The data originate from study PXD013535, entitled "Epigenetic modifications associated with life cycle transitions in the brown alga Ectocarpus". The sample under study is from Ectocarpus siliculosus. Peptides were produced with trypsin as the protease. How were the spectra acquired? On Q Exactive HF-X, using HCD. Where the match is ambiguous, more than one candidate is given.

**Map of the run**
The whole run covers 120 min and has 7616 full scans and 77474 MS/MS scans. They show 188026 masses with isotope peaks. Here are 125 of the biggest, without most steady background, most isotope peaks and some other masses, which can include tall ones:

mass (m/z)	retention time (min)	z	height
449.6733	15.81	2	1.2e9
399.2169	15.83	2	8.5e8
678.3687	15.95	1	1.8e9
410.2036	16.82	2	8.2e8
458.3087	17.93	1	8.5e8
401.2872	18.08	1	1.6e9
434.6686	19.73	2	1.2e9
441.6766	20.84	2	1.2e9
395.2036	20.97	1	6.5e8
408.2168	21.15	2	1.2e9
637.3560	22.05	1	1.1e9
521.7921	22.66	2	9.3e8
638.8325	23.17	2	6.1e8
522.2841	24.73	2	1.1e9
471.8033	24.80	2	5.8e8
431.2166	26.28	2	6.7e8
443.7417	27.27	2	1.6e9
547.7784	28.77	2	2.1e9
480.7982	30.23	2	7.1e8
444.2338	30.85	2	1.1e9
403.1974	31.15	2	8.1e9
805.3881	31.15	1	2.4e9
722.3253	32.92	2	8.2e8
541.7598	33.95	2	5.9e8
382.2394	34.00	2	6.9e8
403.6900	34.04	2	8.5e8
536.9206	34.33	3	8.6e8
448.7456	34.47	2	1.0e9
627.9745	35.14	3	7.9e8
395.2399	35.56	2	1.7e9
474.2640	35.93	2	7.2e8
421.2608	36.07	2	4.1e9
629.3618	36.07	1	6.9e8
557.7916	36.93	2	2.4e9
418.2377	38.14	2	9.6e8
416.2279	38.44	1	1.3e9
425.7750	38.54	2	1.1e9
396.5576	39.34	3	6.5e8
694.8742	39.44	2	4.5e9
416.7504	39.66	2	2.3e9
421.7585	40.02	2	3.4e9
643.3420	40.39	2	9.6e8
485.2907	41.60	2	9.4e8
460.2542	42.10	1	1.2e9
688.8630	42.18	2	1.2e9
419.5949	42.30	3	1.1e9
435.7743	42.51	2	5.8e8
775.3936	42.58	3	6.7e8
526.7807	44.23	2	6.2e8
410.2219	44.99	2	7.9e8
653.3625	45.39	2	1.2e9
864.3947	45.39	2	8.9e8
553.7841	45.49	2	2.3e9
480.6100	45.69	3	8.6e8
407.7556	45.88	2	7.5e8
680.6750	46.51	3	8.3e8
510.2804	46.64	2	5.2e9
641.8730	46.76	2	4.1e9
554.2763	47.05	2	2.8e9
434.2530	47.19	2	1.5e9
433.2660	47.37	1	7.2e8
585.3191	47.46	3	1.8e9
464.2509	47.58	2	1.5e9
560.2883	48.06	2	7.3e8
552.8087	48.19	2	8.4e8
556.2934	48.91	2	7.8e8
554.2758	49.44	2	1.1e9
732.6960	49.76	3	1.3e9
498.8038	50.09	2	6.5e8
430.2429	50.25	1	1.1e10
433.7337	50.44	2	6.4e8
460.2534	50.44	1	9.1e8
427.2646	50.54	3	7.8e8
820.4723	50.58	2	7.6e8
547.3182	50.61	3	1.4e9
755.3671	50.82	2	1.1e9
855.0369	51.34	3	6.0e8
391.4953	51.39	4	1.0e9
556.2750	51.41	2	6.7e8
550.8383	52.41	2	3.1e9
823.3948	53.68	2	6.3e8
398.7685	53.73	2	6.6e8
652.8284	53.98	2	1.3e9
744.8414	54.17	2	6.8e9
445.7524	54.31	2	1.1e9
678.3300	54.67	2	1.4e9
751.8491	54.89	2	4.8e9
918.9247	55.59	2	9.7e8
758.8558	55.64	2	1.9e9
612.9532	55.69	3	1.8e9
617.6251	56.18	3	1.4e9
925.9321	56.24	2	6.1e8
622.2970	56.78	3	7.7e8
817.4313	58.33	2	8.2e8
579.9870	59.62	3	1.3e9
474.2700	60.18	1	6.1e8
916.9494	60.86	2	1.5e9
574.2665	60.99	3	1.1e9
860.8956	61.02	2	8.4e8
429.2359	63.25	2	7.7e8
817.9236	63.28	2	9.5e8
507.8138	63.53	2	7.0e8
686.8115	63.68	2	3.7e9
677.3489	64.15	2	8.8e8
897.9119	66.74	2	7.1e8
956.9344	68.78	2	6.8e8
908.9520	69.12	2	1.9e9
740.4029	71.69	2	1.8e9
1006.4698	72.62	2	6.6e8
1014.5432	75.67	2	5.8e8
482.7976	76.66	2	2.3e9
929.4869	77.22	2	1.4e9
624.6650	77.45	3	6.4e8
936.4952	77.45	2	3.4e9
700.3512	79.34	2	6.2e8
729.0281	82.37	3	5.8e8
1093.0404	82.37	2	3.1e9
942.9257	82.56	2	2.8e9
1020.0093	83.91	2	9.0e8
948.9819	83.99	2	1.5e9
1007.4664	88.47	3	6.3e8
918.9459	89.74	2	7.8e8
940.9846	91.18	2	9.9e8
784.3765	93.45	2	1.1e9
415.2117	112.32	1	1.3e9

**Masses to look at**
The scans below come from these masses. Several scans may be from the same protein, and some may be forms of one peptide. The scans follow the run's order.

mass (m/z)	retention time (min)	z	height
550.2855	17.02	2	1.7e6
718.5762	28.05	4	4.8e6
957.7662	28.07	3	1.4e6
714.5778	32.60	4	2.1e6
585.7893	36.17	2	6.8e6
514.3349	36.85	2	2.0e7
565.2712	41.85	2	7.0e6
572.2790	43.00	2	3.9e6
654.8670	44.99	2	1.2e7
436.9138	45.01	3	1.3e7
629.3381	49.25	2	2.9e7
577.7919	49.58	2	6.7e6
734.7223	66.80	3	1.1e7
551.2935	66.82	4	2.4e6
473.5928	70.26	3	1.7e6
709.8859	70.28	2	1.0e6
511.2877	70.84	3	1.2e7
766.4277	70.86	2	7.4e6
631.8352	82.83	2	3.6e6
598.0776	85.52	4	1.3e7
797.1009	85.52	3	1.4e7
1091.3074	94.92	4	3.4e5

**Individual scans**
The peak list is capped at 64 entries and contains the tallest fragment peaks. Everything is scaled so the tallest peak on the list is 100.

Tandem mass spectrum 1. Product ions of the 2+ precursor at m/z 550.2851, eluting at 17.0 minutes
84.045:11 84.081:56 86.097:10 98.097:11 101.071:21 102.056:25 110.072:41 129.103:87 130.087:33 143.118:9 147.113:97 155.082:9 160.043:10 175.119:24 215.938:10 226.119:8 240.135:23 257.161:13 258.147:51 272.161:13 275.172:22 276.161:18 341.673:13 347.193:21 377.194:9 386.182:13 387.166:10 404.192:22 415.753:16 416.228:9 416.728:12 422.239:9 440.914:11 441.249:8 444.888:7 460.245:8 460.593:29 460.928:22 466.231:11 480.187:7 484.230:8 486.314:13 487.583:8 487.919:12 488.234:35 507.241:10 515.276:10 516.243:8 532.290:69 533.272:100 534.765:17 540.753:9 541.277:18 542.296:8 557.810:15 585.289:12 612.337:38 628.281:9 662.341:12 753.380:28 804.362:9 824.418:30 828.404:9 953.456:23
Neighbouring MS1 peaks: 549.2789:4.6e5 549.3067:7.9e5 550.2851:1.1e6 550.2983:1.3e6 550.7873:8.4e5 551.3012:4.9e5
Annotated peaks: 147.11: y1, 347.19: y3, 515.28: y5, 258.15: y5(2+), 612.34: y6, 828.40: y8, 272.16: b2, 488.23: b4, 585.29: b5, 341.67: b6(2+), 753.38: b7, 377.19: b7(2+), 824.42: b8, 953.46: b9, 129.10: y1-H2O, 130.09: y1-NH3, 404.19: b8-NH3(2+), 460.25: a4, 541.28: p-H2O(2+), 240.14: int PAA, 466.23: int PPAAE, 84.05: Imm-E-H2O, 84.08: Imm-K-NH3, 102.06: Imm-E
Putative peptide: K(me)ESEPPAAEK
Confidence in the match: 0.60
Also possible: KE(me)SEPPAAEK (prob. 0.25); KESE(me)PPAAEK (prob. 0.05)
These differ only in where the modification sits.
Source protein: MPN domain-containing protein (Esi_0209_0014, D7FQV6)

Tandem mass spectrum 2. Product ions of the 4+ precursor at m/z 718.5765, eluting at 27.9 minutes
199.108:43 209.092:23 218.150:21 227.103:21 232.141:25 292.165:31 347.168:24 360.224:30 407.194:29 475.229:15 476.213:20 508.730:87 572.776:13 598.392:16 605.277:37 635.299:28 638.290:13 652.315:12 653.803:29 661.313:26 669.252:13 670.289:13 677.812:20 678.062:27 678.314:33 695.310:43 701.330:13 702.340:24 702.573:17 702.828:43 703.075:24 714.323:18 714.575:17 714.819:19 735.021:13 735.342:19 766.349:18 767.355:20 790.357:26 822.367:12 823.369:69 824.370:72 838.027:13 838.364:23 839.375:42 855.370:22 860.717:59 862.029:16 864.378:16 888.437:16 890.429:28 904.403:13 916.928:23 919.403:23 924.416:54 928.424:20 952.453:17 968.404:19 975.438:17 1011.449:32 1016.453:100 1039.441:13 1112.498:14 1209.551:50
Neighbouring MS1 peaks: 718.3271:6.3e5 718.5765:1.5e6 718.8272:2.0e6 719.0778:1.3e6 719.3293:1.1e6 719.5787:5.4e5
Annotated peaks: 218.15: y2, 360.22: y4, 661.31: y7, 790.36: y8, 919.40: y9, 1016.45: y10, 508.73: y10(2+), 572.78: y11(2+), 702.34: y14(2+), 824.37: y16(2+), 916.93: y18(2+), 952.45: y19(2+), 635.30: y19(3+), 678.31: y20(3+), 735.02: y22(3+), 822.37: y24(3+), 860.72: y25(3+), 677.81: y26(4+), 292.17: b2, 407.19: b3, 669.25: b5, 968.40: b8, 1039.44: b9, 670.29: b12(2+), 864.38: b16(2+), 928.42: b17(2+), 838.03: b23(3+), 904.40: b8-CH4SO, 975.44: b9-CH4SO, 855.37: b16-H2O(2+), 1011.45: a9, 702.57: p-CH4SO(4+), 714.32: p-NH3(4+), 199.11: int PE-CO, 209.09: int PE-H2O, 227.10: int PE, 678.06: y26(4+) 13C, 702.83: p-CH4SO(4+) 13C, 703.08: p-CH4SO(4+) 13C2, 714.58: p-NH3(4+) 13C, 838.36: b23(3+) 13C
Putative peptide: YKDM(ox)DGLEAGKDETGTKPEEGEDAAAK
Confidence in the match: 0.99
Source protein: MPN domain-containing protein (Esi_0209_0014, D7FQV6)

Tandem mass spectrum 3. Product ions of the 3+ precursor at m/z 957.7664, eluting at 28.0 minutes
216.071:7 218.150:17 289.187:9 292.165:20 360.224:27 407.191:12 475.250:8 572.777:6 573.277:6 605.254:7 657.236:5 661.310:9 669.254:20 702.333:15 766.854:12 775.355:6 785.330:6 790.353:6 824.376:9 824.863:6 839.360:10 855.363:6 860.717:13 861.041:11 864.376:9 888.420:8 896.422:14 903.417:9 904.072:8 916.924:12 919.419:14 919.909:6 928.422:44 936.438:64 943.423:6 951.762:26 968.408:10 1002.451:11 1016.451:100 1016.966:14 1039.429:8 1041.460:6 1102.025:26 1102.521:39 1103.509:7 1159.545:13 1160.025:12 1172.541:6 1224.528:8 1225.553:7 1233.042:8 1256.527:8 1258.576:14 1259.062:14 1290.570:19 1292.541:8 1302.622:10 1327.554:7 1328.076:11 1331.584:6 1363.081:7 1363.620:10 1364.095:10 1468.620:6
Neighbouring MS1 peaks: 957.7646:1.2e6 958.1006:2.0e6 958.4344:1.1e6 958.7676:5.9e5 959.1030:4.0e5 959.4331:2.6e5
The same neutral mass as scan 2, at another charge and at about the same time. Shared peaks include that scan's y8, y9, y10, y11(2+), y14(2+), y16(2+), y18(2+) and y25(3+).
Annotated peaks: 218.15: y2, 289.19: y3, 360.22: y4, 475.25: y5, 661.31: y7, 790.35: y8, 919.42: y9, 1016.45: y10, 572.78: y11(2+), 1302.62: y13, 702.33: y14(2+), 766.85: y15(2+), 824.38: y16(2+), 888.42: y17(2+), 916.92: y18(2+), 1016.97: y20(2+), 1102.03: y22(2+), 1159.55: y23(2+), 1233.04: y24(2+), 1290.57: y25(2+), 860.72: y25(3+), 292.17: b2, 407.19: b3, 669.25: b5, 839.36: b7, 968.41: b8, 1039.43: b9, 1468.62: b13, 785.33: b14(2+), 864.38: b16(2+), 928.42: b17(2+), 1041.46: b19(2+), 1256.53: b23(2+), 1327.55: b25(2+), 1363.08: b26(2+), 1224.53: y24-NH3(2+), 605.25: b5-CH4SO, 855.36: b16-H2O(2+), 919.91: b17-NH3(2+), 936.44: p-CH4SO(3+), 951.76: p-H2O(3+), 657.24: int PEEGED, 573.28: y11(2+) 13C, 1102.52: y22(2+) 13C
Putative peptide: YKDM(ox)DGLEAGKDETGTKPEEGEDAAAK
Confidence in the match: 0.99
Source protein: MPN domain-containing protein (Esi_0209_0014, D7FQV6)

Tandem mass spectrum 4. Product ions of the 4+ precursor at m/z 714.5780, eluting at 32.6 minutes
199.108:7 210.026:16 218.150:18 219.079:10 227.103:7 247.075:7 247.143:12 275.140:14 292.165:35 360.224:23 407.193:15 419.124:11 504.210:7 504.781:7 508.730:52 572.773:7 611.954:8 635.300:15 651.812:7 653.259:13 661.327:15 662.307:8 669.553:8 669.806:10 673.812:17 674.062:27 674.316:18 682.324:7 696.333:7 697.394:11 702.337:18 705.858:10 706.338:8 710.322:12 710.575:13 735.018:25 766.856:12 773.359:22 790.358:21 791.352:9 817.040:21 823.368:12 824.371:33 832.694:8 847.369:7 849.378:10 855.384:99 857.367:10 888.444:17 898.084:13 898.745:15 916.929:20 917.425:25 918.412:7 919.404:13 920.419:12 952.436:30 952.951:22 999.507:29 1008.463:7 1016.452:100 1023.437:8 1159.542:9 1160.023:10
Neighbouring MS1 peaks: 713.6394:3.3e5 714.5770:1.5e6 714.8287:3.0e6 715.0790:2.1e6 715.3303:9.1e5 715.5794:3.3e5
Relative to scan 2, this peptide measures about 15.99 Da lighter. Recurring here: scan 2's y10(2+), y11(2+), y14(2+), y16(2+), y18(2+), y19(2+), y19(3+) and y22(3+). Moved by the same mass, divided by the ion's charge: that scan's b5 to 653.26, b9 to 1023.44, b17(2+) to 920.42, b23(3+) to 832.69, y24(3+) to 817.04.
Annotated peaks: 218.15: y2, 360.22: y4, 790.36: y8, 919.40: y9, 1016.45: y10, 508.73: y10(2+), 572.77: y11(2+), 651.81: y13(2+), 702.34: y14(2+), 766.86: y15(2+), 824.37: y16(2+), 916.93: y18(2+), 952.44: y19(2+), 635.30: y19(3+), 735.02: y22(3+), 1159.54: y23(2+), 773.36: y23(3+), 817.04: y24(3+), 855.38: y25(3+), 898.08: y26(3+), 673.81: y26(4+), 292.17: b2, 407.19: b3, 653.26: b5, 823.37: b7, 1023.44: b9, 920.42: b17(2+), 832.69: b23(3+), 1008.46: y20-NH3(2+), 275.14: b2-NH3, 847.37: b16-H2O(2+), 710.32: p-NH3(4+), 199.11: int PE-CO, 219.08: int DM-CO, 227.10: int PE, 247.08: int DM, 419.12: int DMDG, 674.06: y26(4+) 13C, 674.32: y26(4+) 13C2, 710.58: p-NH3(4+) 13C, 917.43: y18(2+) 13C
Putative peptide: YKDMDGLEAGKDETGTKPEEGEDAAAK
Confidence in the match: 0.99
Source protein: MPN domain-containing protein (Esi_0209_0014, D7FQV6)

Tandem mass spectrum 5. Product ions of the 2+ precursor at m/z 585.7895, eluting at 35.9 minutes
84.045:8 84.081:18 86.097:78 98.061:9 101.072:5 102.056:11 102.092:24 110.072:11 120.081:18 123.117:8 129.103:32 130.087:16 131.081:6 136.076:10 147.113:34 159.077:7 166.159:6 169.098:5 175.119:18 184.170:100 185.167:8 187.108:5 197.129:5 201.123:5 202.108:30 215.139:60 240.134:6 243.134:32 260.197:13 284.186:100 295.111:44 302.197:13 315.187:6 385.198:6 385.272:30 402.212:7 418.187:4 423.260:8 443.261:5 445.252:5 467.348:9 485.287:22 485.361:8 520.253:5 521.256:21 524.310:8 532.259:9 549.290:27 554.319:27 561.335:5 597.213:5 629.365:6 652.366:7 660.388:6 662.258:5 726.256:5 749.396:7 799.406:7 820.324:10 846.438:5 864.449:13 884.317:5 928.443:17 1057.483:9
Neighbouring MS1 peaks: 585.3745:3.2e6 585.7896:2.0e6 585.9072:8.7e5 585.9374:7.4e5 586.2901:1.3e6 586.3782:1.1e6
Annotated peaks: 147.11: y1, 260.20: y2, 423.26: y3, 524.31: y4, 652.37: y5, 799.41: y6, 928.44: y7, 1057.48: y8, 243.13: b2, 129.10: y1-H2O, 130.09: y1-NH3, 864.45: y7-CH4SO, 215.14: a2, 84.05: Imm-E-H2O, 84.08: Imm-K-NH3, 86.10: Imm-L/I, 101.07: Imm-Q, 102.06: Imm-E, 136.08: Imm-Y
Putative peptide: LEEM(ox)QTYLK
Confidence in the match: 0.99
Source protein: MPN domain-containing protein (Esi_0209_0014, D7FQV6)

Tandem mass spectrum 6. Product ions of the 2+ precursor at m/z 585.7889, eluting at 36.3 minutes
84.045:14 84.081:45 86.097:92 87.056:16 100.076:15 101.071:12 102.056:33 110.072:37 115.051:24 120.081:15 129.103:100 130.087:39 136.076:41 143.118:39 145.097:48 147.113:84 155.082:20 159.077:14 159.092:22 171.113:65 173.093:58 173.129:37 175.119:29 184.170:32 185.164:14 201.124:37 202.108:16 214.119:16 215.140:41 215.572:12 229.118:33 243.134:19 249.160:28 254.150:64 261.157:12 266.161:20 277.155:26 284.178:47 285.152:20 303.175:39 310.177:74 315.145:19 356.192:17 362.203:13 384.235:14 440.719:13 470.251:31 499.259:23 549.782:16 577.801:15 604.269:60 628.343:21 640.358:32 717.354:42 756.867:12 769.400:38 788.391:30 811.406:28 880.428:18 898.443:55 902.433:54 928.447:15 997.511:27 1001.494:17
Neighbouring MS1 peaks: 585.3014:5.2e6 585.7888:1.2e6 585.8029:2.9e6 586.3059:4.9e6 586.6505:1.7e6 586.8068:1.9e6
The same precursor as scan 5 and at about the same time. Recurring here: that scan's b2, y1 and y7.
Annotated peaks: 147.11: y1, 928.45: y7, 243.13: b2, 129.10: y1-H2O, 130.09: y1-NH3, 215.14: a2, 84.05: Imm-E-H2O, 84.08: Imm-K-NH3, 86.10: Imm-L/I, 101.07: Imm-Q, 102.06: Imm-E, 136.08: Imm-Y
Putative peptide: LEEM(ox)QTYLK
Confidence in the match: 0.85
Also possible: other (prob. 0.15)
Source protein: MPN domain-containing protein (Esi_0209_0014, D7FQV6)
Likely also present: ATVEEGIWHK (2+), giving 173.09: b2, 470.25: y3, 640.36: y5, 769.40: y6, 898.44: y7, 997.51: y8

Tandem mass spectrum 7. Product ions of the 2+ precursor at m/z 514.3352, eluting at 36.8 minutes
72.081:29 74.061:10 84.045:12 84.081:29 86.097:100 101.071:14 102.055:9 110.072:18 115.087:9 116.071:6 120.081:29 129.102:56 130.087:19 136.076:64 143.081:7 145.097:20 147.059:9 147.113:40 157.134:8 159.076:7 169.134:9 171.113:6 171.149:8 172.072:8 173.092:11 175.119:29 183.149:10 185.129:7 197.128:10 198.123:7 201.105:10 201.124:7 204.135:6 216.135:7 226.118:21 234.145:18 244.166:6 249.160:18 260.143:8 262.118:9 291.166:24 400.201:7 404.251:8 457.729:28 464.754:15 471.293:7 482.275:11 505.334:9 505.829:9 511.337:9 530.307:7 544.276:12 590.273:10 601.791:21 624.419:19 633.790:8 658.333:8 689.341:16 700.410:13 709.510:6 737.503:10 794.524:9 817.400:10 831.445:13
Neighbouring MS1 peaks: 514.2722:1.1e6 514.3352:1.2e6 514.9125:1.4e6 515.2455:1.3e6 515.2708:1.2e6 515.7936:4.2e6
Annotated peaks: 147.11: y1, 234.15: y2, 291.17: y3, 404.25: y4, 511.34: b5, 624.42: b6, 737.50: b7, 794.52: b8, 129.10: y1-H2O, 130.09: y1-NH3, 216.14: y2-H2O, 709.51: a7, 505.33: p-H2O(2+), 72.08: Imm-V, 84.08: Imm-K-NH3, 86.10: Imm-L/I
Putative peptide: RVVGVLLGSK
Confidence in the match: 0.99
Source protein: MPN domain-containing protein (Esi_0209_0014, D7FQV6)

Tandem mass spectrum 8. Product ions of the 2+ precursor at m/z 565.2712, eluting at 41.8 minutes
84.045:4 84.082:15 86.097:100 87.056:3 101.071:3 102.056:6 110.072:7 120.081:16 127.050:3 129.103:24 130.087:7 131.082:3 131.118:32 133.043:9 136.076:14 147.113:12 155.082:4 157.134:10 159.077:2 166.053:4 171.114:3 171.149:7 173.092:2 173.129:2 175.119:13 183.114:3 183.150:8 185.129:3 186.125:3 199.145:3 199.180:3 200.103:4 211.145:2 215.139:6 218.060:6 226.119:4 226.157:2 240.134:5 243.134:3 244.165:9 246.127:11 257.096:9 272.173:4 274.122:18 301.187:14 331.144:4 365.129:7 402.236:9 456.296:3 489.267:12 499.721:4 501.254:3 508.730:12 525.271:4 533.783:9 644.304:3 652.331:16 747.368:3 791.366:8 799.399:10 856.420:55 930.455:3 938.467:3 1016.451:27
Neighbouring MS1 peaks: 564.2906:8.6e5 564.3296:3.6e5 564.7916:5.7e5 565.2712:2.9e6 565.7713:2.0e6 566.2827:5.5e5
Annotated peaks: 147.11: y1, 244.17: y2, 301.19: y3, 402.24: y4, 489.27: y5, 652.33: y6, 799.40: y7, 856.42: y8, 1016.45: y9, 508.73: y9(2+), 274.12: b2, 331.14: b3, 129.10: y1-H2O, 130.09: y1-NH3, 226.16: y2-H2O, 499.72: y9-H2O(2+), 246.13: a2, 131.08: int TG-CO, 155.08: int GP, 159.08: int TG, 218.06: int C(cam)G, 365.13: int C(cam)GF, 84.08: Imm-K-NH3, 86.10: Imm-L/I, 120.08: Imm-F, 133.04: Imm-C(cam), 136.08: Imm-Y
Putative peptide: IC(cam)GFYSTGPK
Confidence in the match: 0.99
Source protein: MPN domain-containing protein (Esi_0209_0014, D7FQV6)

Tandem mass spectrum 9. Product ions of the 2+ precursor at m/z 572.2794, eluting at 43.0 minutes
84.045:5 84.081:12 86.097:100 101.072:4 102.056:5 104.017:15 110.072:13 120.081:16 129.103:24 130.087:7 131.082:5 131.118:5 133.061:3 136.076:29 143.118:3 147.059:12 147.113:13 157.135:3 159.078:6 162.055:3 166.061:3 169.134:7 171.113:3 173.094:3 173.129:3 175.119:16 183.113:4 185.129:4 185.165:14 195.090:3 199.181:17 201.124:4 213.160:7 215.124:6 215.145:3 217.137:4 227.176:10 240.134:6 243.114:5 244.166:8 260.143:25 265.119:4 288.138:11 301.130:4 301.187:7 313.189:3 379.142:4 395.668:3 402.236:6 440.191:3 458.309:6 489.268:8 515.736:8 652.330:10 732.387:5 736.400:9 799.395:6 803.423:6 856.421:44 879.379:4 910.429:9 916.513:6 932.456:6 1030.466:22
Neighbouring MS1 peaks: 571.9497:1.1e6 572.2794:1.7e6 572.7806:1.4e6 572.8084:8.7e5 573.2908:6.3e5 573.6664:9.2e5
Against scan 8, the neutral mass is about 14.02 Da heavier. Shared peaks include scan 8's y1, y2, y3, y4, y5, y6, y7 and y8. Moved by the same mass, divided by the ion's charge: that scan's b2 to 288.14, y9 to 1030.47, y9(2+) to 515.74.
Annotated peaks: 147.11: y1, 244.17: y2, 301.19: y3, 402.24: y4, 489.27: y5, 652.33: y6, 799.40: y7, 856.42: y8, 1030.47: y9, 515.74: y9(2+), 288.14: b2, 129.10: y1-H2O, 130.09: y1-NH3, 260.14: a2, 131.08: int TG-CO, 159.08: int TG, 379.14: int C(pam)GF, 84.08: Imm-K-NH3, 86.10: Imm-L/I, 120.08: Imm-F, 136.08: Imm-Y
Putative peptide: IC(pam)GFYSTGPK
Confidence in the match: 0.90
Source protein: MPN domain-containing protein (Esi_0209_0014, D7FQV6)

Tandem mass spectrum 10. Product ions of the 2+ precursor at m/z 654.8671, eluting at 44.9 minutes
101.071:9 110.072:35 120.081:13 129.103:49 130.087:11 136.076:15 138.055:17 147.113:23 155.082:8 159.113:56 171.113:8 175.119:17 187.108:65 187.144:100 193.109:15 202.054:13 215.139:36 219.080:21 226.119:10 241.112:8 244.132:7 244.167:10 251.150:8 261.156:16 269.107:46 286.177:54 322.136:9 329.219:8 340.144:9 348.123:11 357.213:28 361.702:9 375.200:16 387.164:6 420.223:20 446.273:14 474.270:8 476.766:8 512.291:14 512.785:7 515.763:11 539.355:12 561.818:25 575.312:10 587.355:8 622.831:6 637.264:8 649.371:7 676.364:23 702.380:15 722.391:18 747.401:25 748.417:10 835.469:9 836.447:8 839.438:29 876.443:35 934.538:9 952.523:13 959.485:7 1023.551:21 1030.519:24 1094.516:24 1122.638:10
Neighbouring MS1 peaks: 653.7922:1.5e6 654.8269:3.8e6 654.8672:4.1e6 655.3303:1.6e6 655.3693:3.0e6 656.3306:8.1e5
Annotated peaks: 147.11: y1, 261.16: y2, 375.20: y3, 474.27: y4, 587.36: y5, 702.38: y6, 839.44: y7, 420.22: y7(2+), 952.52: y8, 476.77: y8(2+), 1023.55: y9, 1122.64: y10, 561.82: y10(2+), 187.11: b2, 286.18: b3, 357.21: b4, 722.39: b7, 835.47: b8, 934.54: b9, 129.10: y1-H2O, 130.09: y1-NH3, 244.13: y2-NH3, 159.11: a2, 329.22: a4, 171.11: int VA, 251.15: int LH, 110.07: Imm-H
Putative peptide: SVVALHDLVNNK
Confidence in the match: 0.99
Source protein: MPN domain-containing protein (Esi_0209_0014, D7FQV6)
Likely also present: TIAM(ox)EATEGLTR (2+), giving 175.12: y1, 215.14: b2, 446.27: y4, 575.31: y5, 676.36: y6, 747.40: y7, 876.44: y8, 1094.52: y10

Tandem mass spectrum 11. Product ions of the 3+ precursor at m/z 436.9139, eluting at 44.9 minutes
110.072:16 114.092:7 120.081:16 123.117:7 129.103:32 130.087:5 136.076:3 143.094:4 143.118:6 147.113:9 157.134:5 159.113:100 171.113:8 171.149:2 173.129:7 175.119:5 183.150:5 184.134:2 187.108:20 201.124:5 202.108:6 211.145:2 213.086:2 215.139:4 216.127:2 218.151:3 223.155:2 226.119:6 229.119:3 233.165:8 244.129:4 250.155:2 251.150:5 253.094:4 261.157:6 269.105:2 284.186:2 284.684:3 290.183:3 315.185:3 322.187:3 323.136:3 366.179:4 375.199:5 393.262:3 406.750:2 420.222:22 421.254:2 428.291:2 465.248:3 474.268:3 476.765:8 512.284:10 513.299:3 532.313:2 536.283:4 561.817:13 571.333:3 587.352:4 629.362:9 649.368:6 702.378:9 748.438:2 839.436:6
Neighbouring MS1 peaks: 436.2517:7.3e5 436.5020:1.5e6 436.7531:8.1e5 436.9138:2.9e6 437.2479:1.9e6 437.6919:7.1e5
Same neutral mass as scan 10, at another charge and at about the same time. Recurring here: that scan's y3, y4, y5, y6, y7, y7(2+), y8(2+) and y10(2+).
Annotated peaks: 147.11: y1, 261.16: y2, 375.20: y3, 474.27: y4, 587.35: y5, 702.38: y6, 839.44: y7, 420.22: y7(2+), 476.77: y8(2+), 512.28: y9(2+), 561.82: y10(2+), 187.11: b2, 129.10: y1-H2O, 130.09: y1-NH3, 244.13: y2-NH3, 159.11: a2, 143.12: int VA-CO, 171.11: int VA, 201.12: int DL-CO, 223.16: int LH-CO, 229.12: int DL, 251.15: int LH, 253.09: int HD, 322.19: int ALH, 366.18: int LHD, 421.25: int VALH, 465.25: int HDLV, 110.07: Imm-H
Putative peptide: SVVALHDLVNNK
Confidence in the match: 0.99
Source protein: MPN domain-containing protein (Esi_0209_0014, D7FQV6)

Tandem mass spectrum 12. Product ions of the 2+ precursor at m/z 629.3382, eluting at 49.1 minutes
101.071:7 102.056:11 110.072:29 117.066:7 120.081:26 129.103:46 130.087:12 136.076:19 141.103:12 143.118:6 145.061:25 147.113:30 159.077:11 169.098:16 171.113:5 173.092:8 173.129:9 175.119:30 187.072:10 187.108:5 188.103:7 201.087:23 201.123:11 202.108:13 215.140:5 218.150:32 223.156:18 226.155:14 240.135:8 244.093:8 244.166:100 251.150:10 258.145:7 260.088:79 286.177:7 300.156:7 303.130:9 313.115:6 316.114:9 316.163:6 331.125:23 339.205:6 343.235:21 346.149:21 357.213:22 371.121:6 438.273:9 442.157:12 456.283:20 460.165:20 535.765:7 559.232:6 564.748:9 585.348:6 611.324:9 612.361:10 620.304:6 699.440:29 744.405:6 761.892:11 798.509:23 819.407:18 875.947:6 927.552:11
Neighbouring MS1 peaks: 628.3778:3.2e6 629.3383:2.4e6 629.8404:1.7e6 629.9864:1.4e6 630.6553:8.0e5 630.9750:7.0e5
Annotated peaks: 147.11: y1, 244.17: y2, 343.24: y3, 699.44: y7, 798.51: y8, 927.55: y9, 145.06: b2, 260.09: b3, 331.13: b4, 460.17: b5, 559.23: b6, 129.10: y1-H2O, 130.09: y1-NH3, 226.16: y2-H2O, 313.12: b4-H2O, 442.16: b5-H2O, 117.07: a2, 303.13: a4, 240.14: int VAS-H2O, 244.09: int GDA, 258.15: int VAS, 286.18: int SVV, 300.16: int AEV, 316.11: int DAE, 357.21: int VASV, 102.06: Imm-E
Putative peptide: SGDAEVASVVVPK
Confidence in the match: 0.99
Source protein: MPN domain-containing protein (Esi_0209_0014, D7FQV6)

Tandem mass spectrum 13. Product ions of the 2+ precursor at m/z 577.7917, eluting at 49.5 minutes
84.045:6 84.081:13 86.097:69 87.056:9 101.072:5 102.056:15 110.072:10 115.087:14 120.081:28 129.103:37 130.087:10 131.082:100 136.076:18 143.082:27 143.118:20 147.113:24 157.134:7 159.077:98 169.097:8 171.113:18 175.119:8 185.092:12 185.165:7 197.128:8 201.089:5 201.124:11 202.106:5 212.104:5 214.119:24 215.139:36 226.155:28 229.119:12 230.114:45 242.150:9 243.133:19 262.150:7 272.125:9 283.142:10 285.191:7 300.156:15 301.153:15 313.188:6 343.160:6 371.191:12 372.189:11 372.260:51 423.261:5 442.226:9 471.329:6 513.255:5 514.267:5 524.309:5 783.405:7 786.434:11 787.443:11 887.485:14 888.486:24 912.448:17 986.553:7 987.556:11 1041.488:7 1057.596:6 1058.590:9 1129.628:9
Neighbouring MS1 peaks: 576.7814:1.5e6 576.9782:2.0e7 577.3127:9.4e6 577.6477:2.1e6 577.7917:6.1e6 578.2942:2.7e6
Against scan 6, the neutral mass is about 15.99 Da lighter. The peaks in common include scan 6's b2 and y1. Moved by the same mass: that scan's y7 to 912.45.
Annotated peaks: 147.11: y1, 423.26: y3, 524.31: y4, 783.41: y6, 912.45: y7, 1041.49: y8, 243.13: b2, 129.10: y1-H2O, 130.09: y1-NH3, 215.14: a2, 84.05: Imm-E-H2O, 84.08: Imm-K-NH3, 86.10: Imm-L/I, 101.07: Imm-Q, 102.06: Imm-E, 136.08: Imm-Y
Putative peptide: LEEMQTYLK
Confidence in the match: 0.99
Source protein: MPN domain-containing protein (Esi_0209_0014, D7FQV6)

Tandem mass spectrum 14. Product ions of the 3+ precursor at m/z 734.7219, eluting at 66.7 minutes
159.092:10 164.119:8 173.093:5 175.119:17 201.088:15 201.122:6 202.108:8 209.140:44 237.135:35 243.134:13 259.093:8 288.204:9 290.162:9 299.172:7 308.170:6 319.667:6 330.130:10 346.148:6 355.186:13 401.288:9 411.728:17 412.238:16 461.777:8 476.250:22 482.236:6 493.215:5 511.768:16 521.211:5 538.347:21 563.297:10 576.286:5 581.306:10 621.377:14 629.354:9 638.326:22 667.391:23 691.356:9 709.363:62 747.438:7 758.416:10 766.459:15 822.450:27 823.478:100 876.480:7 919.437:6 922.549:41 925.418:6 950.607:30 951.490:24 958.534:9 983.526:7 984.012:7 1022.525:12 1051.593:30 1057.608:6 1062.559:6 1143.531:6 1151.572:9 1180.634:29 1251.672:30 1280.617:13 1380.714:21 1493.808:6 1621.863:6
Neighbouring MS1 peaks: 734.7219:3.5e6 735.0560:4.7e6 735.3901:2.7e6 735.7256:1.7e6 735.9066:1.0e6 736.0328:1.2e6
Annotated peaks: 175.12: y1, 288.20: y2, 401.29: y3, 538.35: y4, 667.39: y5, 766.46: y6, 823.48: y7, 922.55: y8, 461.78: y8(2+), 1051.59: y9, 1180.63: y10, 1251.67: y11, 1380.71: y12, 1493.81: y13, 1621.86: y15, 983.53: y19(2+), 237.14: b2, 308.17: b3, 482.24: b5, 581.31: b6, 638.33: b7, 319.67: b7(2+), 709.36: b8, 355.19: b8(2+), 822.45: b9, 411.73: b9(2+), 951.49: b10, 476.25: b10(2+), 1022.53: b11, 511.77: b11(2+), 1151.57: b12, 576.29: b12(2+), 1280.62: b13, 290.16: b3-H2O, 563.30: b6-H2O, 691.36: b8-H2O, 209.14: a2, 173.09: int EA-CO, 201.09: int EA, 243.13: int LE, 259.09: int EE, 330.13: int EAE
Putative peptide: HVASSVGALEAEEVGVEHLLR
Confidence in the match: 0.99
Source protein: MPN domain-containing protein (Esi_0209_0014, D7FQV6)

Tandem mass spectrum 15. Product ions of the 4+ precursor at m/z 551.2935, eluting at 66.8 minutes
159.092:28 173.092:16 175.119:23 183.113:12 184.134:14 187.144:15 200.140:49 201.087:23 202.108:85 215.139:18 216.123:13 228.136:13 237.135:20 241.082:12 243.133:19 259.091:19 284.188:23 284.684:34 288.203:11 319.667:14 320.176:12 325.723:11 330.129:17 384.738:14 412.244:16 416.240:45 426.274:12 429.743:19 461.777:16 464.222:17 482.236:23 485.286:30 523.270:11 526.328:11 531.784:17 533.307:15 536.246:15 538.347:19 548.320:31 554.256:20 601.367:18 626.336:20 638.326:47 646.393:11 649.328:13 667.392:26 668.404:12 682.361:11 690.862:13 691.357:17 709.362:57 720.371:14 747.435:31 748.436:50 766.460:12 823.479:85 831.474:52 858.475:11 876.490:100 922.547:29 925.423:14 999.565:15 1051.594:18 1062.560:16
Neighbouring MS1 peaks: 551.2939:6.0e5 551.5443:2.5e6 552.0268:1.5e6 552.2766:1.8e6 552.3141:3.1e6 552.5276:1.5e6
Same neutral mass as scan 14, at another charge and at about the same time. Recurring here: scan 14's y2, y4, y5, y6, y7, y8, y8(2+) and y9.
Annotated peaks: 175.12: y1, 288.20: y2, 538.35: y4, 667.39: y5, 766.46: y6, 823.48: y7, 412.24: y7(2+), 922.55: y8, 461.78: y8(2+), 1051.59: y9, 626.34: y11(2+), 690.86: y12(2+), 237.14: b2, 482.24: b5, 638.33: b7, 319.67: b7(2+), 709.36: b8, 464.22: b5-H2O, 691.36: b8-H2O, 228.14: int VGA, 330.13: int EAE
Putative peptide: HVASSVGALEAEEVGVEHLLR
Confidence in the match: 0.99
Source protein: MPN domain-containing protein (Esi_0209_0014, D7FQV6)

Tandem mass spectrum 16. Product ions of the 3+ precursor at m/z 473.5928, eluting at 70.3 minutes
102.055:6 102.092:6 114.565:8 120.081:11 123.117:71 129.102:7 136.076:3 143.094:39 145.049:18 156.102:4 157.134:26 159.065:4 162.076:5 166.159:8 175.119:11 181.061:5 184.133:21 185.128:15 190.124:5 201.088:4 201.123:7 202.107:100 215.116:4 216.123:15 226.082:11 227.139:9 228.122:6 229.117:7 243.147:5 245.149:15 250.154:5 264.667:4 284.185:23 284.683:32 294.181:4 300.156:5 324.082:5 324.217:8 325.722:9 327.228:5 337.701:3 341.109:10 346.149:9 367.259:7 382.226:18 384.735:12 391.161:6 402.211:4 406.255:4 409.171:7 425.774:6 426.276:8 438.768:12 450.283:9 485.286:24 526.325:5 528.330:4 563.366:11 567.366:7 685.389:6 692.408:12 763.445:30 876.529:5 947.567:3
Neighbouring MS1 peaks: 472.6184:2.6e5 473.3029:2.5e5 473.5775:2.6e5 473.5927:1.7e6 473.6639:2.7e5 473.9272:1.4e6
Annotated peaks: 175.12: y1, 450.28: y3, 563.37: y4, 692.41: y5, 763.45: y6, 382.23: y6(2+), 876.53: y7, 438.77: y7(2+), 947.57: y8, 337.70: y5-H2O(2+), 226.08: b2-H2O, 341.11: b3-H2O, 102.06: a1, 120.08: Imm-F
Putative peptide: ENDLAIAELFKR
Confidence in the match: 0.99
Source protein: MPN domain-containing protein (Esi_0209_0014, D7FQV6)

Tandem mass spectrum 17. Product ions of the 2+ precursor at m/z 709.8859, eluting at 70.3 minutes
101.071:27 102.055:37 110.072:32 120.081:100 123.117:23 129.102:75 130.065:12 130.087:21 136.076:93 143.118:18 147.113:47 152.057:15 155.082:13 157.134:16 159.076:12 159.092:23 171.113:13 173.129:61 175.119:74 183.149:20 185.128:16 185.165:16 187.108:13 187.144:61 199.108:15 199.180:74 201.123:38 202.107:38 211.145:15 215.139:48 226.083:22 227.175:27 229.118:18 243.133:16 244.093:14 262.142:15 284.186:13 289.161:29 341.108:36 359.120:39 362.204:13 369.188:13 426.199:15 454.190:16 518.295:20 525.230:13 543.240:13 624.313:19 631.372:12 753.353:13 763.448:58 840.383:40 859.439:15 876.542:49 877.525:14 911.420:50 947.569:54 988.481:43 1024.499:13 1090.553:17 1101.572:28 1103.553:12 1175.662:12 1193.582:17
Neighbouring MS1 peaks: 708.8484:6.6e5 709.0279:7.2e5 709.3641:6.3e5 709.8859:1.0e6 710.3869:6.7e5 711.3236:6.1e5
The same neutral mass as scan 16, in a different charge state and at about the same time. Shared peaks include scan 16's y1, y6 and y8.
Annotated peaks: 175.12: y1, 763.45: y6, 947.57: y8, 244.09: b2, 359.12: b3, 543.24: b5, 226.08: b2-H2O, 341.11: b3-H2O, 454.19: b4-H2O, 525.23: b5-H2O, 102.06: a1, 518.30: int ELFK, 120.08: Imm-F
Putative peptide: ENDLAIAELFKR
Confidence in the match: 0.99
Source protein: MPN domain-containing protein (Esi_0209_0014, D7FQV6)
Likely also present: TRQWSSLELIASENFTSR (3+), giving 624.31: y5, 753.35: y6, 840.38: y7, 859.44: b7, 911.42: y8, 988.48: b8, 1101.57: b9

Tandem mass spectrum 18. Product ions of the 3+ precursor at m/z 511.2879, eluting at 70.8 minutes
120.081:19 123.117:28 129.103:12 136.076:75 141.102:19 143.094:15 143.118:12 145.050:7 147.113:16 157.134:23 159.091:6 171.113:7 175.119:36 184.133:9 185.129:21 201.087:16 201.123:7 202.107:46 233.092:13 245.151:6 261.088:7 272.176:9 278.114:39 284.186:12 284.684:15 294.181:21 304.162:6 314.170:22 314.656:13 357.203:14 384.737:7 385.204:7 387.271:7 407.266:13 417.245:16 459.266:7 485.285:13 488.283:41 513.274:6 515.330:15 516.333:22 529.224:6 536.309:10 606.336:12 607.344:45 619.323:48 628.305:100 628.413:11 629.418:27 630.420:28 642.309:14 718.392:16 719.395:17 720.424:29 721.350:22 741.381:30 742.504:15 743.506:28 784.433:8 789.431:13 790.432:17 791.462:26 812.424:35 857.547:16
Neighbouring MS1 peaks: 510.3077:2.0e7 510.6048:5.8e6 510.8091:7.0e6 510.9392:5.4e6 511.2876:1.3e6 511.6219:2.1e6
Annotated peaks: 147.11: y1, 294.18: y2, 407.27: y3, 536.31: y4, 607.34: y5, 720.42: y6, 791.46: y7, 513.27: b4, 628.31: b5, 314.66: b5(2+), 741.38: b6, 812.42: b7, 129.10: y1-H2O, 485.29: a4, 784.43: a7, 120.08: Imm-F
Putative peptide: IRENDLAIAELFK
Confidence in the match: 0.99
Source protein: MPN domain-containing protein (Esi_0209_0014, D7FQV6)
Likely also present: IAEEAGAVAVMALER (3+), giving 175.12: y1, 185.13: b2, 304.16: y2, 314.17: b3, 417.25: y3, 488.28: y4, 619.32: y5, 642.31: b7, 718.39: y6, 789.43: y7

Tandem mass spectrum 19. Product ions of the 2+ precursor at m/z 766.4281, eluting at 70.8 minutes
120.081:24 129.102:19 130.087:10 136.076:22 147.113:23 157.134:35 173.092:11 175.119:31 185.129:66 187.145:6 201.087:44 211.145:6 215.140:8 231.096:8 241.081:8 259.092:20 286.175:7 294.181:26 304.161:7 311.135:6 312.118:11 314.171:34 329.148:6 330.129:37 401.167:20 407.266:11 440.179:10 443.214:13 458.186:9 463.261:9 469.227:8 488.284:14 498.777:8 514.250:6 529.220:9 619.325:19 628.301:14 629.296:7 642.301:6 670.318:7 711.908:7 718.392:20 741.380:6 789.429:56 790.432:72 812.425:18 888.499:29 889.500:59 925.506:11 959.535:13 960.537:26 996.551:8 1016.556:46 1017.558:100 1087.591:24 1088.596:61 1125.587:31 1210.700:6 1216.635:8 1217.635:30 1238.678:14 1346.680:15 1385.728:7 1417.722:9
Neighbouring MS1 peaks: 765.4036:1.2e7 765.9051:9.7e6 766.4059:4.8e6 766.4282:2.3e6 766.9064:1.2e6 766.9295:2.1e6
Same neutral mass as scan 18, in a different charge state and at about the same time. Shared peaks include scan 18's b5, b6, b7, y1, y2 and y3.
Annotated peaks: 147.11: y1, 294.18: y2, 407.27: y3, 628.30: b5, 741.38: b6, 812.43: b7, 925.51: b8, 463.26: b8(2+), 996.55: b9, 498.78: b9(2+), 1125.59: b10, 1238.68: b11, 1385.73: b12, 129.10: y1-H2O, 130.09: y1-NH3, 120.08: Imm-F
Putative peptide: IRENDLAIAELFK
Confidence in the match: 0.99
Source protein: MPN domain-containing protein (Esi_0209_0014, D7FQV6)
Likely also present: IAEEAGAVAVMALER (2+), giving 175.12: y1, 185.13: b2, 304.16: y2, 314.17: b3, 443.21: b4, 488.28: y4, 514.25: b5, 619.33: y5, 718.39: y6, 789.43: y7, 888.50: y8, 959.54: y9, 1016.56: y10, 1087.59: y11, 1216.64: y12

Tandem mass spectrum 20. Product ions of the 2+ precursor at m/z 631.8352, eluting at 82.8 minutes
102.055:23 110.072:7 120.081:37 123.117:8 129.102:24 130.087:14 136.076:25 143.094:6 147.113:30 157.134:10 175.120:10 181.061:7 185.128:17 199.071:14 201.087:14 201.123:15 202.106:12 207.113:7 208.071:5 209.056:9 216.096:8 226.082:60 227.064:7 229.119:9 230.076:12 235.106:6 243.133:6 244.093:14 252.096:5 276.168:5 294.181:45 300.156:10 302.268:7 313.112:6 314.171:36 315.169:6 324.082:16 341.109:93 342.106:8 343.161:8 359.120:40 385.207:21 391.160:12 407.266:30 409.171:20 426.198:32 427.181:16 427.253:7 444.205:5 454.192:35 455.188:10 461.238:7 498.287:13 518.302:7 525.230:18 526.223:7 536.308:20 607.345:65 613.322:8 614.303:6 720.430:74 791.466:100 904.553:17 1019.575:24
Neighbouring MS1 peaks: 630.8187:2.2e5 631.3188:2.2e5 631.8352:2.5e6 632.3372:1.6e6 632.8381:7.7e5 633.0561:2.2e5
Against scan 16, the neutral mass is about 156.10 Da lighter. Moved by the same mass: that scan's y3 to 294.18 (y2 here), y4 to 407.27 (y3 here), y5 to 536.31 (y4 here), y6 to 607.35 (y5 here), y7 to 720.43 (y6 here).
Annotated peaks: 147.11: y1, 294.18: y2, 407.27: y3, 536.31: y4, 607.35: y5, 720.43: y6, 791.47: y7, 904.55: y8, 1019.58: y9, 244.09: b2, 359.12: b3, 129.10: y1-H2O, 130.09: y1-NH3, 276.17: y2-H2O, 518.30: y4-H2O, 226.08: b2-H2O, 227.06: b2-NH3, 341.11: b3-H2O, 454.19: b4-H2O, 525.23: b5-H2O, 102.06: a1, 216.10: a2, 157.13: int LA-CO, 185.13: int LA, 201.09: int AE, 201.12: int DL-CO, 229.12: int DL, 230.08: int ND, 243.13: int EL, 300.16: int DLA, 314.17: int IAE, 343.16: int NDL, 385.21: int AIAE, 427.25: int IAEL, 461.24: int AELF, 120.08: Imm-F
Putative peptide: ENDLAIAELFK
Confidence in the match: 0.99
Source protein: MPN domain-containing protein (Esi_0209_0014, D7FQV6)

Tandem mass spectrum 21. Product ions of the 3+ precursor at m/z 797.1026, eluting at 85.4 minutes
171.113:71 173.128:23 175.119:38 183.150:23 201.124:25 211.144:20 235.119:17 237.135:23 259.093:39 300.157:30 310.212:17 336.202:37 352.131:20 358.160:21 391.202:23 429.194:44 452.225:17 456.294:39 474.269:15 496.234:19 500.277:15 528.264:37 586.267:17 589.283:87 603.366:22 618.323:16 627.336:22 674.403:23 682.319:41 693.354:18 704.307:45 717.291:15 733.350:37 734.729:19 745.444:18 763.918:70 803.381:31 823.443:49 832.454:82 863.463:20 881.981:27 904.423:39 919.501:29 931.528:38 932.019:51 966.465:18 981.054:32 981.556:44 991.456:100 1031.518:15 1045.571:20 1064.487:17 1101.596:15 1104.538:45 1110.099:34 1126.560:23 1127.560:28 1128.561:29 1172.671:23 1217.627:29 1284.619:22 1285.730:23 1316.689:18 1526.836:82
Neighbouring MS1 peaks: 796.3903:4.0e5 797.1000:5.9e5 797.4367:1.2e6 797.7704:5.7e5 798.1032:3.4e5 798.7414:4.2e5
Annotated peaks: 175.12: y1, 452.23: y3, 589.28: y4, 704.31: y5, 803.38: y6, 904.42: y7, 991.46: y8, 496.23: y8(2+), 1104.54: y9, 1217.63: y10, 1316.69: y11, 1526.84: y13, 763.92: y13(2+), 832.45: y14(2+), 881.98: y15(2+), 931.53: y16(2+), 981.05: y17(2+), 1045.57: y18(2+), 1110.10: y19(2+), 171.11: b2, 300.16: b3, 429.19: b4, 528.26: b5, 627.34: b6, 863.46: b8, 1172.67: b11, 1285.73: b12, 823.44: y14-H2O(2+), 1101.60: y19-NH3(2+), 173.13: int LS-CO, 183.15: int PL-CO, 201.12: int LS, 211.14: int PL, 235.12: int HP, 237.14: int VH, 259.09: int EE, 310.21: int PLV, 336.20: int VVH, 358.16: int EEV, 981.56: y17(2+) 13C
Putative peptide: GIEEVVVHPLVLLSTVDHYNR
Confidence in the match: 0.99
Source protein: MPN domain-containing protein (Esi_0209_0014, D7FQV6)

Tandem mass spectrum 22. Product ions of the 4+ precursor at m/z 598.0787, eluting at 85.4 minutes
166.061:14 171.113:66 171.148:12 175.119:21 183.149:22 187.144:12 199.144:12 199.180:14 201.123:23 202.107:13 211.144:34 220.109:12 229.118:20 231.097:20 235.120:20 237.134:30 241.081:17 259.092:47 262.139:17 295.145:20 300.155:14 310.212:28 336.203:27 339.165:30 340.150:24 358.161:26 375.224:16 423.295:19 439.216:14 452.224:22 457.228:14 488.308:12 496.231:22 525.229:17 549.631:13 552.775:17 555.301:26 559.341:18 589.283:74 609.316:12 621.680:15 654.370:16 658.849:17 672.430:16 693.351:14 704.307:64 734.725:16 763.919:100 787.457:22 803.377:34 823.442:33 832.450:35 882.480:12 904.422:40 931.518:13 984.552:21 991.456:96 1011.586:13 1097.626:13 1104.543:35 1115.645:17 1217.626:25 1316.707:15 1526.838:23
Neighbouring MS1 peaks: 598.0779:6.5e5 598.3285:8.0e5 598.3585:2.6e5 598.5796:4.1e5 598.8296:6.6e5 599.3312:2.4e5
Same neutral mass as scan 21, in a different charge state and at about the same time. Shared peaks include scan 21's y8(2+), y9, y10, y11, y13, y13(2+), y14(2+) and y16(2+).
Annotated peaks: 175.12: y1, 452.22: y3, 589.28: y4, 295.15: y4(2+), 704.31: y5, 803.38: y6, 904.42: y7, 991.46: y8, 496.23: y8(2+), 1104.54: y9, 552.78: y9(2+), 1217.63: y10, 609.32: y10(2+), 1316.71: y11, 658.85: y11(2+), 1526.84: y13, 763.92: y13(2+), 832.45: y14(2+), 555.30: y14(3+), 931.52: y16(2+), 654.37: y17(3+), 171.11: b2, 300.16: b3, 823.44: y14-H2O(2+), 171.15: int VV-CO, 183.15: int PL-CO, 199.14: int VV, 201.12: int LS, 211.14: int PL, 229.12: int EV, 231.10: int EE-CO, 235.12: int HP, 237.13: int VH, 241.08: int EE-H2O, 259.09: int EE, 310.21: int PLV, 336.20: int VVH, 340.15: int EEV-H2O, 358.16: int EEV, 423.30: int PLVL, 457.23: int EEVV
Putative peptide: GIEEVVVHPLVLLSTVDHYNR
Confidence in the match: 0.99
Source protein: MPN domain-containing protein (Esi_0209_0014, D7FQV6)

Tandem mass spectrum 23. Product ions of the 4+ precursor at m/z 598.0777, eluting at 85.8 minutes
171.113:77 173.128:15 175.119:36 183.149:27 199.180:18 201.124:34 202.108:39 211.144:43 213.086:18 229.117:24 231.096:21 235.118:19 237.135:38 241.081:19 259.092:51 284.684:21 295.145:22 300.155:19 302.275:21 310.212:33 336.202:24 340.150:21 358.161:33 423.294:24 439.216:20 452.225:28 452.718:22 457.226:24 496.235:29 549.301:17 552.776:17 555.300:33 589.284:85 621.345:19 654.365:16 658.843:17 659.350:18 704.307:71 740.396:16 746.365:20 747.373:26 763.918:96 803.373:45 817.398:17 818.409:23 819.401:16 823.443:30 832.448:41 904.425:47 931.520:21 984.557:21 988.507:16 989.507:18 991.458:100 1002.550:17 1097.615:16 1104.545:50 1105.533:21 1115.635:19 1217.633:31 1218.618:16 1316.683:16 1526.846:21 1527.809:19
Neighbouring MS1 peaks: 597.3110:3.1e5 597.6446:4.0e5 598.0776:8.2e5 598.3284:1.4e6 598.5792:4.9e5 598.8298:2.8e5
The same precursor as scan 22 and at about the same time. Recurring here: that scan's y11, y11(2+), y13, y13(2+), y14(2+), y14(3+), y16(2+) and y17(3+).
Annotated peaks: 175.12: y1, 452.23: y3, 589.28: y4, 295.15: y4(2+), 704.31: y5, 803.37: y6, 904.43: y7, 452.72: y7(2+), 991.46: y8, 496.24: y8(2+), 1104.55: y9, 552.78: y9(2+), 1217.63: y10, 1316.68: y11, 658.84: y11(2+), 1526.85: y13, 763.92: y13(2+), 832.45: y14(2+), 555.30: y14(3+), 931.52: y16(2+), 621.35: y16(3+), 654.37: y17(3+), 740.40: y19(3+), 171.11: b2, 300.16: b3, 823.44: y14-H2O(2+), 173.13: int LS-CO, 183.15: int PL-CO, 201.12: int LS, 211.14: int PL, 229.12: int EV, 231.10: int EE-CO, 235.12: int HP, 237.14: int VH, 241.08: int EE-H2O, 259.09: int EE, 310.21: int PLV, 336.20: int VVH, 340.15: int EEV-H2O, 358.16: int EEV, 423.29: int PLVL, 457.23: int EEVV, 659.35: y11(2+) 13C
Putative peptide: GIEEVVVHPLVLLSTVDHYNR
Confidence in the match: 0.99
Source protein: MPN domain-containing protein (Esi_0209_0014, D7FQV6)

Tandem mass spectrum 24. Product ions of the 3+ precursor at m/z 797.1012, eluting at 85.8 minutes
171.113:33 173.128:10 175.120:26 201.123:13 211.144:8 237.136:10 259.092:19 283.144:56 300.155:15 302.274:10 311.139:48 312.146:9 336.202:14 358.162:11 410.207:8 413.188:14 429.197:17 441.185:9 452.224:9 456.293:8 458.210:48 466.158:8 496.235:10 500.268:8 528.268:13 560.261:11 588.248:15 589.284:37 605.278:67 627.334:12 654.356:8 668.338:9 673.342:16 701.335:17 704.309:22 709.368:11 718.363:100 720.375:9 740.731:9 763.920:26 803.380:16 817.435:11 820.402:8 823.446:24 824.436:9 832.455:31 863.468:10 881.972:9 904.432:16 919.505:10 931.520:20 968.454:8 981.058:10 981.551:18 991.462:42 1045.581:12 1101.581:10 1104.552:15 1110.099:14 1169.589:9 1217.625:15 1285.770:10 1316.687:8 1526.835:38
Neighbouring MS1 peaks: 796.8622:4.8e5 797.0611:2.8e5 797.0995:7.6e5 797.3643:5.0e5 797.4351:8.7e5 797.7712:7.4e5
Same neutral mass as scan 23, at another charge and at about the same time. The peaks in common include that scan's y8(2+), y9, y10, y11, y13, y13(2+), y14(2+) and y16(2+).
Annotated peaks: 175.12: y1, 452.22: y3, 589.28: y4, 704.31: y5, 803.38: y6, 904.43: y7, 991.46: y8, 496.24: y8(2+), 1104.55: y9, 1217.63: y10, 1316.69: y11, 1526.84: y13, 763.92: y13(2+), 832.46: y14(2+), 881.97: y15(2+), 931.52: y16(2+), 981.06: y17(2+), 1045.58: y18(2+), 1110.10: y19(2+), 171.11: b2, 300.16: b3, 429.20: b4, 528.27: b5, 627.33: b6, 863.47: b8, 1285.77: b12, 823.45: y14-H2O(2+), 1101.58: y19-NH3(2+), 173.13: int LS-CO, 201.12: int LS, 211.14: int PL, 237.14: int VH, 259.09: int EE, 336.20: int VVH, 358.16: int EEV, 981.55: y17(2+) 13C
Putative peptide: GIEEVVVHPLVLLSTVDHYNR
Confidence in the match: 0.99
Source protein: MPN domain-containing protein (Esi_0209_0014, D7FQV6)

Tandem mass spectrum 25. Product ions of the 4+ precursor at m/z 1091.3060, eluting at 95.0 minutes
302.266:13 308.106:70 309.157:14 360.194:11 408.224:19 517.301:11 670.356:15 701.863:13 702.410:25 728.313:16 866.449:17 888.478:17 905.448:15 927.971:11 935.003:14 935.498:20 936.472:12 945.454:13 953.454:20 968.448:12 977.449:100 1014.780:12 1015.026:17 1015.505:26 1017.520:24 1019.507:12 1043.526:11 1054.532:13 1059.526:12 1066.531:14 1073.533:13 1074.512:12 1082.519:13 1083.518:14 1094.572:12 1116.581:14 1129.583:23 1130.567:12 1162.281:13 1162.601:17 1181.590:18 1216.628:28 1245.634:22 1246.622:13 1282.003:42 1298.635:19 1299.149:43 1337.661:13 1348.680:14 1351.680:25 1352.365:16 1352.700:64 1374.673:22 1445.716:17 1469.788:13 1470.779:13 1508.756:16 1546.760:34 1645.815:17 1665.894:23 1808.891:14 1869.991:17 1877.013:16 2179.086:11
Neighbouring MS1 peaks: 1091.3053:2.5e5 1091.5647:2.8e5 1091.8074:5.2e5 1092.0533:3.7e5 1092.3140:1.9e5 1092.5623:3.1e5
Annotated peaks: 517.30: y4, 702.41: y6, 888.48: y8, 1017.52: y9, 1116.58: y10, 1245.63: y11, 1374.67: y12, 1445.72: y13, 1546.76: y14, 1645.82: y15, 1808.89: y16, 2179.09: y20, 1162.28: y32(3+), 1216.63: y33(3+), 1282.00: y35(3+), 1352.37: y37(3+), 1054.53: y38(4+), 308.11: b2, 977.45: b8, 1337.66: y25-H2O(2+), 309.16: int PNP, 360.19: int PVY, 408.22: int PNPV, 670.36: int PNPVYV, 1352.70: y37(3+) 13C
Putative peptide: FC(cam)PNPVYVIIDVRPDVEGIPTTAYVTAEEVEADGKEIQK
Confidence in the match: 0.90
Source protein: MPN domain-containing protein (Esi_0209_0014, D7FQV6)

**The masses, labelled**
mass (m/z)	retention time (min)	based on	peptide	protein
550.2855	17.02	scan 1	K(me)ESEPPAAEK (site uncertain)	MPN domain-containing protein (D7FQV6)
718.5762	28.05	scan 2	YKDM(ox)DGLEAGKDETGTKPEEGEDAAAK	MPN domain-containing protein (D7FQV6)
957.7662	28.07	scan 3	YKDM(ox)DGLEAGKDETGTKPEEGEDAAAK	MPN domain-containing protein (D7FQV6)
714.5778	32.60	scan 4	YKDMDGLEAGKDETGTKPEEGEDAAAK	MPN domain-containing protein (D7FQV6)
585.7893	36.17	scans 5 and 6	LEEM(ox)QTYLK	MPN domain-containing protein (D7FQV6)
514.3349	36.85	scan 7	RVVGVLLGSK	MPN domain-containing protein (D7FQV6)
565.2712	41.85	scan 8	IC(cam)GFYSTGPK	MPN domain-containing protein (D7FQV6)
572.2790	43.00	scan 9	IC(pam)GFYSTGPK	MPN domain-containing protein (D7FQV6)
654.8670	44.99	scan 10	SVVALHDLVNNK	MPN domain-containing protein (D7FQV6)
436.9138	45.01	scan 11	SVVALHDLVNNK	MPN domain-containing protein (D7FQV6)
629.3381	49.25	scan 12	SGDAEVASVVVPK	MPN domain-containing protein (D7FQV6)
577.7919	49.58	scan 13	LEEMQTYLK	MPN domain-containing protein (D7FQV6)
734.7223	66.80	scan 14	HVASSVGALEAEEVGVEHLLR	MPN domain-containing protein (D7FQV6)
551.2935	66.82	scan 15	HVASSVGALEAEEVGVEHLLR	MPN domain-containing protein (D7FQV6)
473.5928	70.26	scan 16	ENDLAIAELFKR	MPN domain-containing protein (D7FQV6)
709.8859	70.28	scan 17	ENDLAIAELFKR	MPN domain-containing protein (D7FQV6)
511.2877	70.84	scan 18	IRENDLAIAELFK	MPN domain-containing protein (D7FQV6)
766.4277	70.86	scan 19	IRENDLAIAELFK	MPN domain-containing protein (D7FQV6)
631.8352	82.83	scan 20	ENDLAIAELFK	MPN domain-containing protein (D7FQV6)
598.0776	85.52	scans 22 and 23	GIEEVVVHPLVLLSTVDHYNR	MPN domain-containing protein (D7FQV6)
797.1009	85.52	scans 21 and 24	GIEEVVVHPLVLLSTVDHYNR	MPN domain-containing protein (D7FQV6)
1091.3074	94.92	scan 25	FC(cam)PNPVYVIIDVRPDVEGIPTTAYVTAEEVEADGKEIQK	MPN domain-containing protein (D7FQV6)

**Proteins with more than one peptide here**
- Scans 1, 2, 3, 4, 5, 6, 7, 8, 9, 10, 11, 12, 13, 14, 15, 16, 17, 18, 19, 20, 21, 22, 23, 24 and 25: 13 peptides of MPN domain-containing protein (Esi_0209_0014, D7FQV6). These scans cover residues 8-17, 56-89, 97-106, 154-216, 220-240, 268-276, 331-342 and 345-371 of its 388 residues.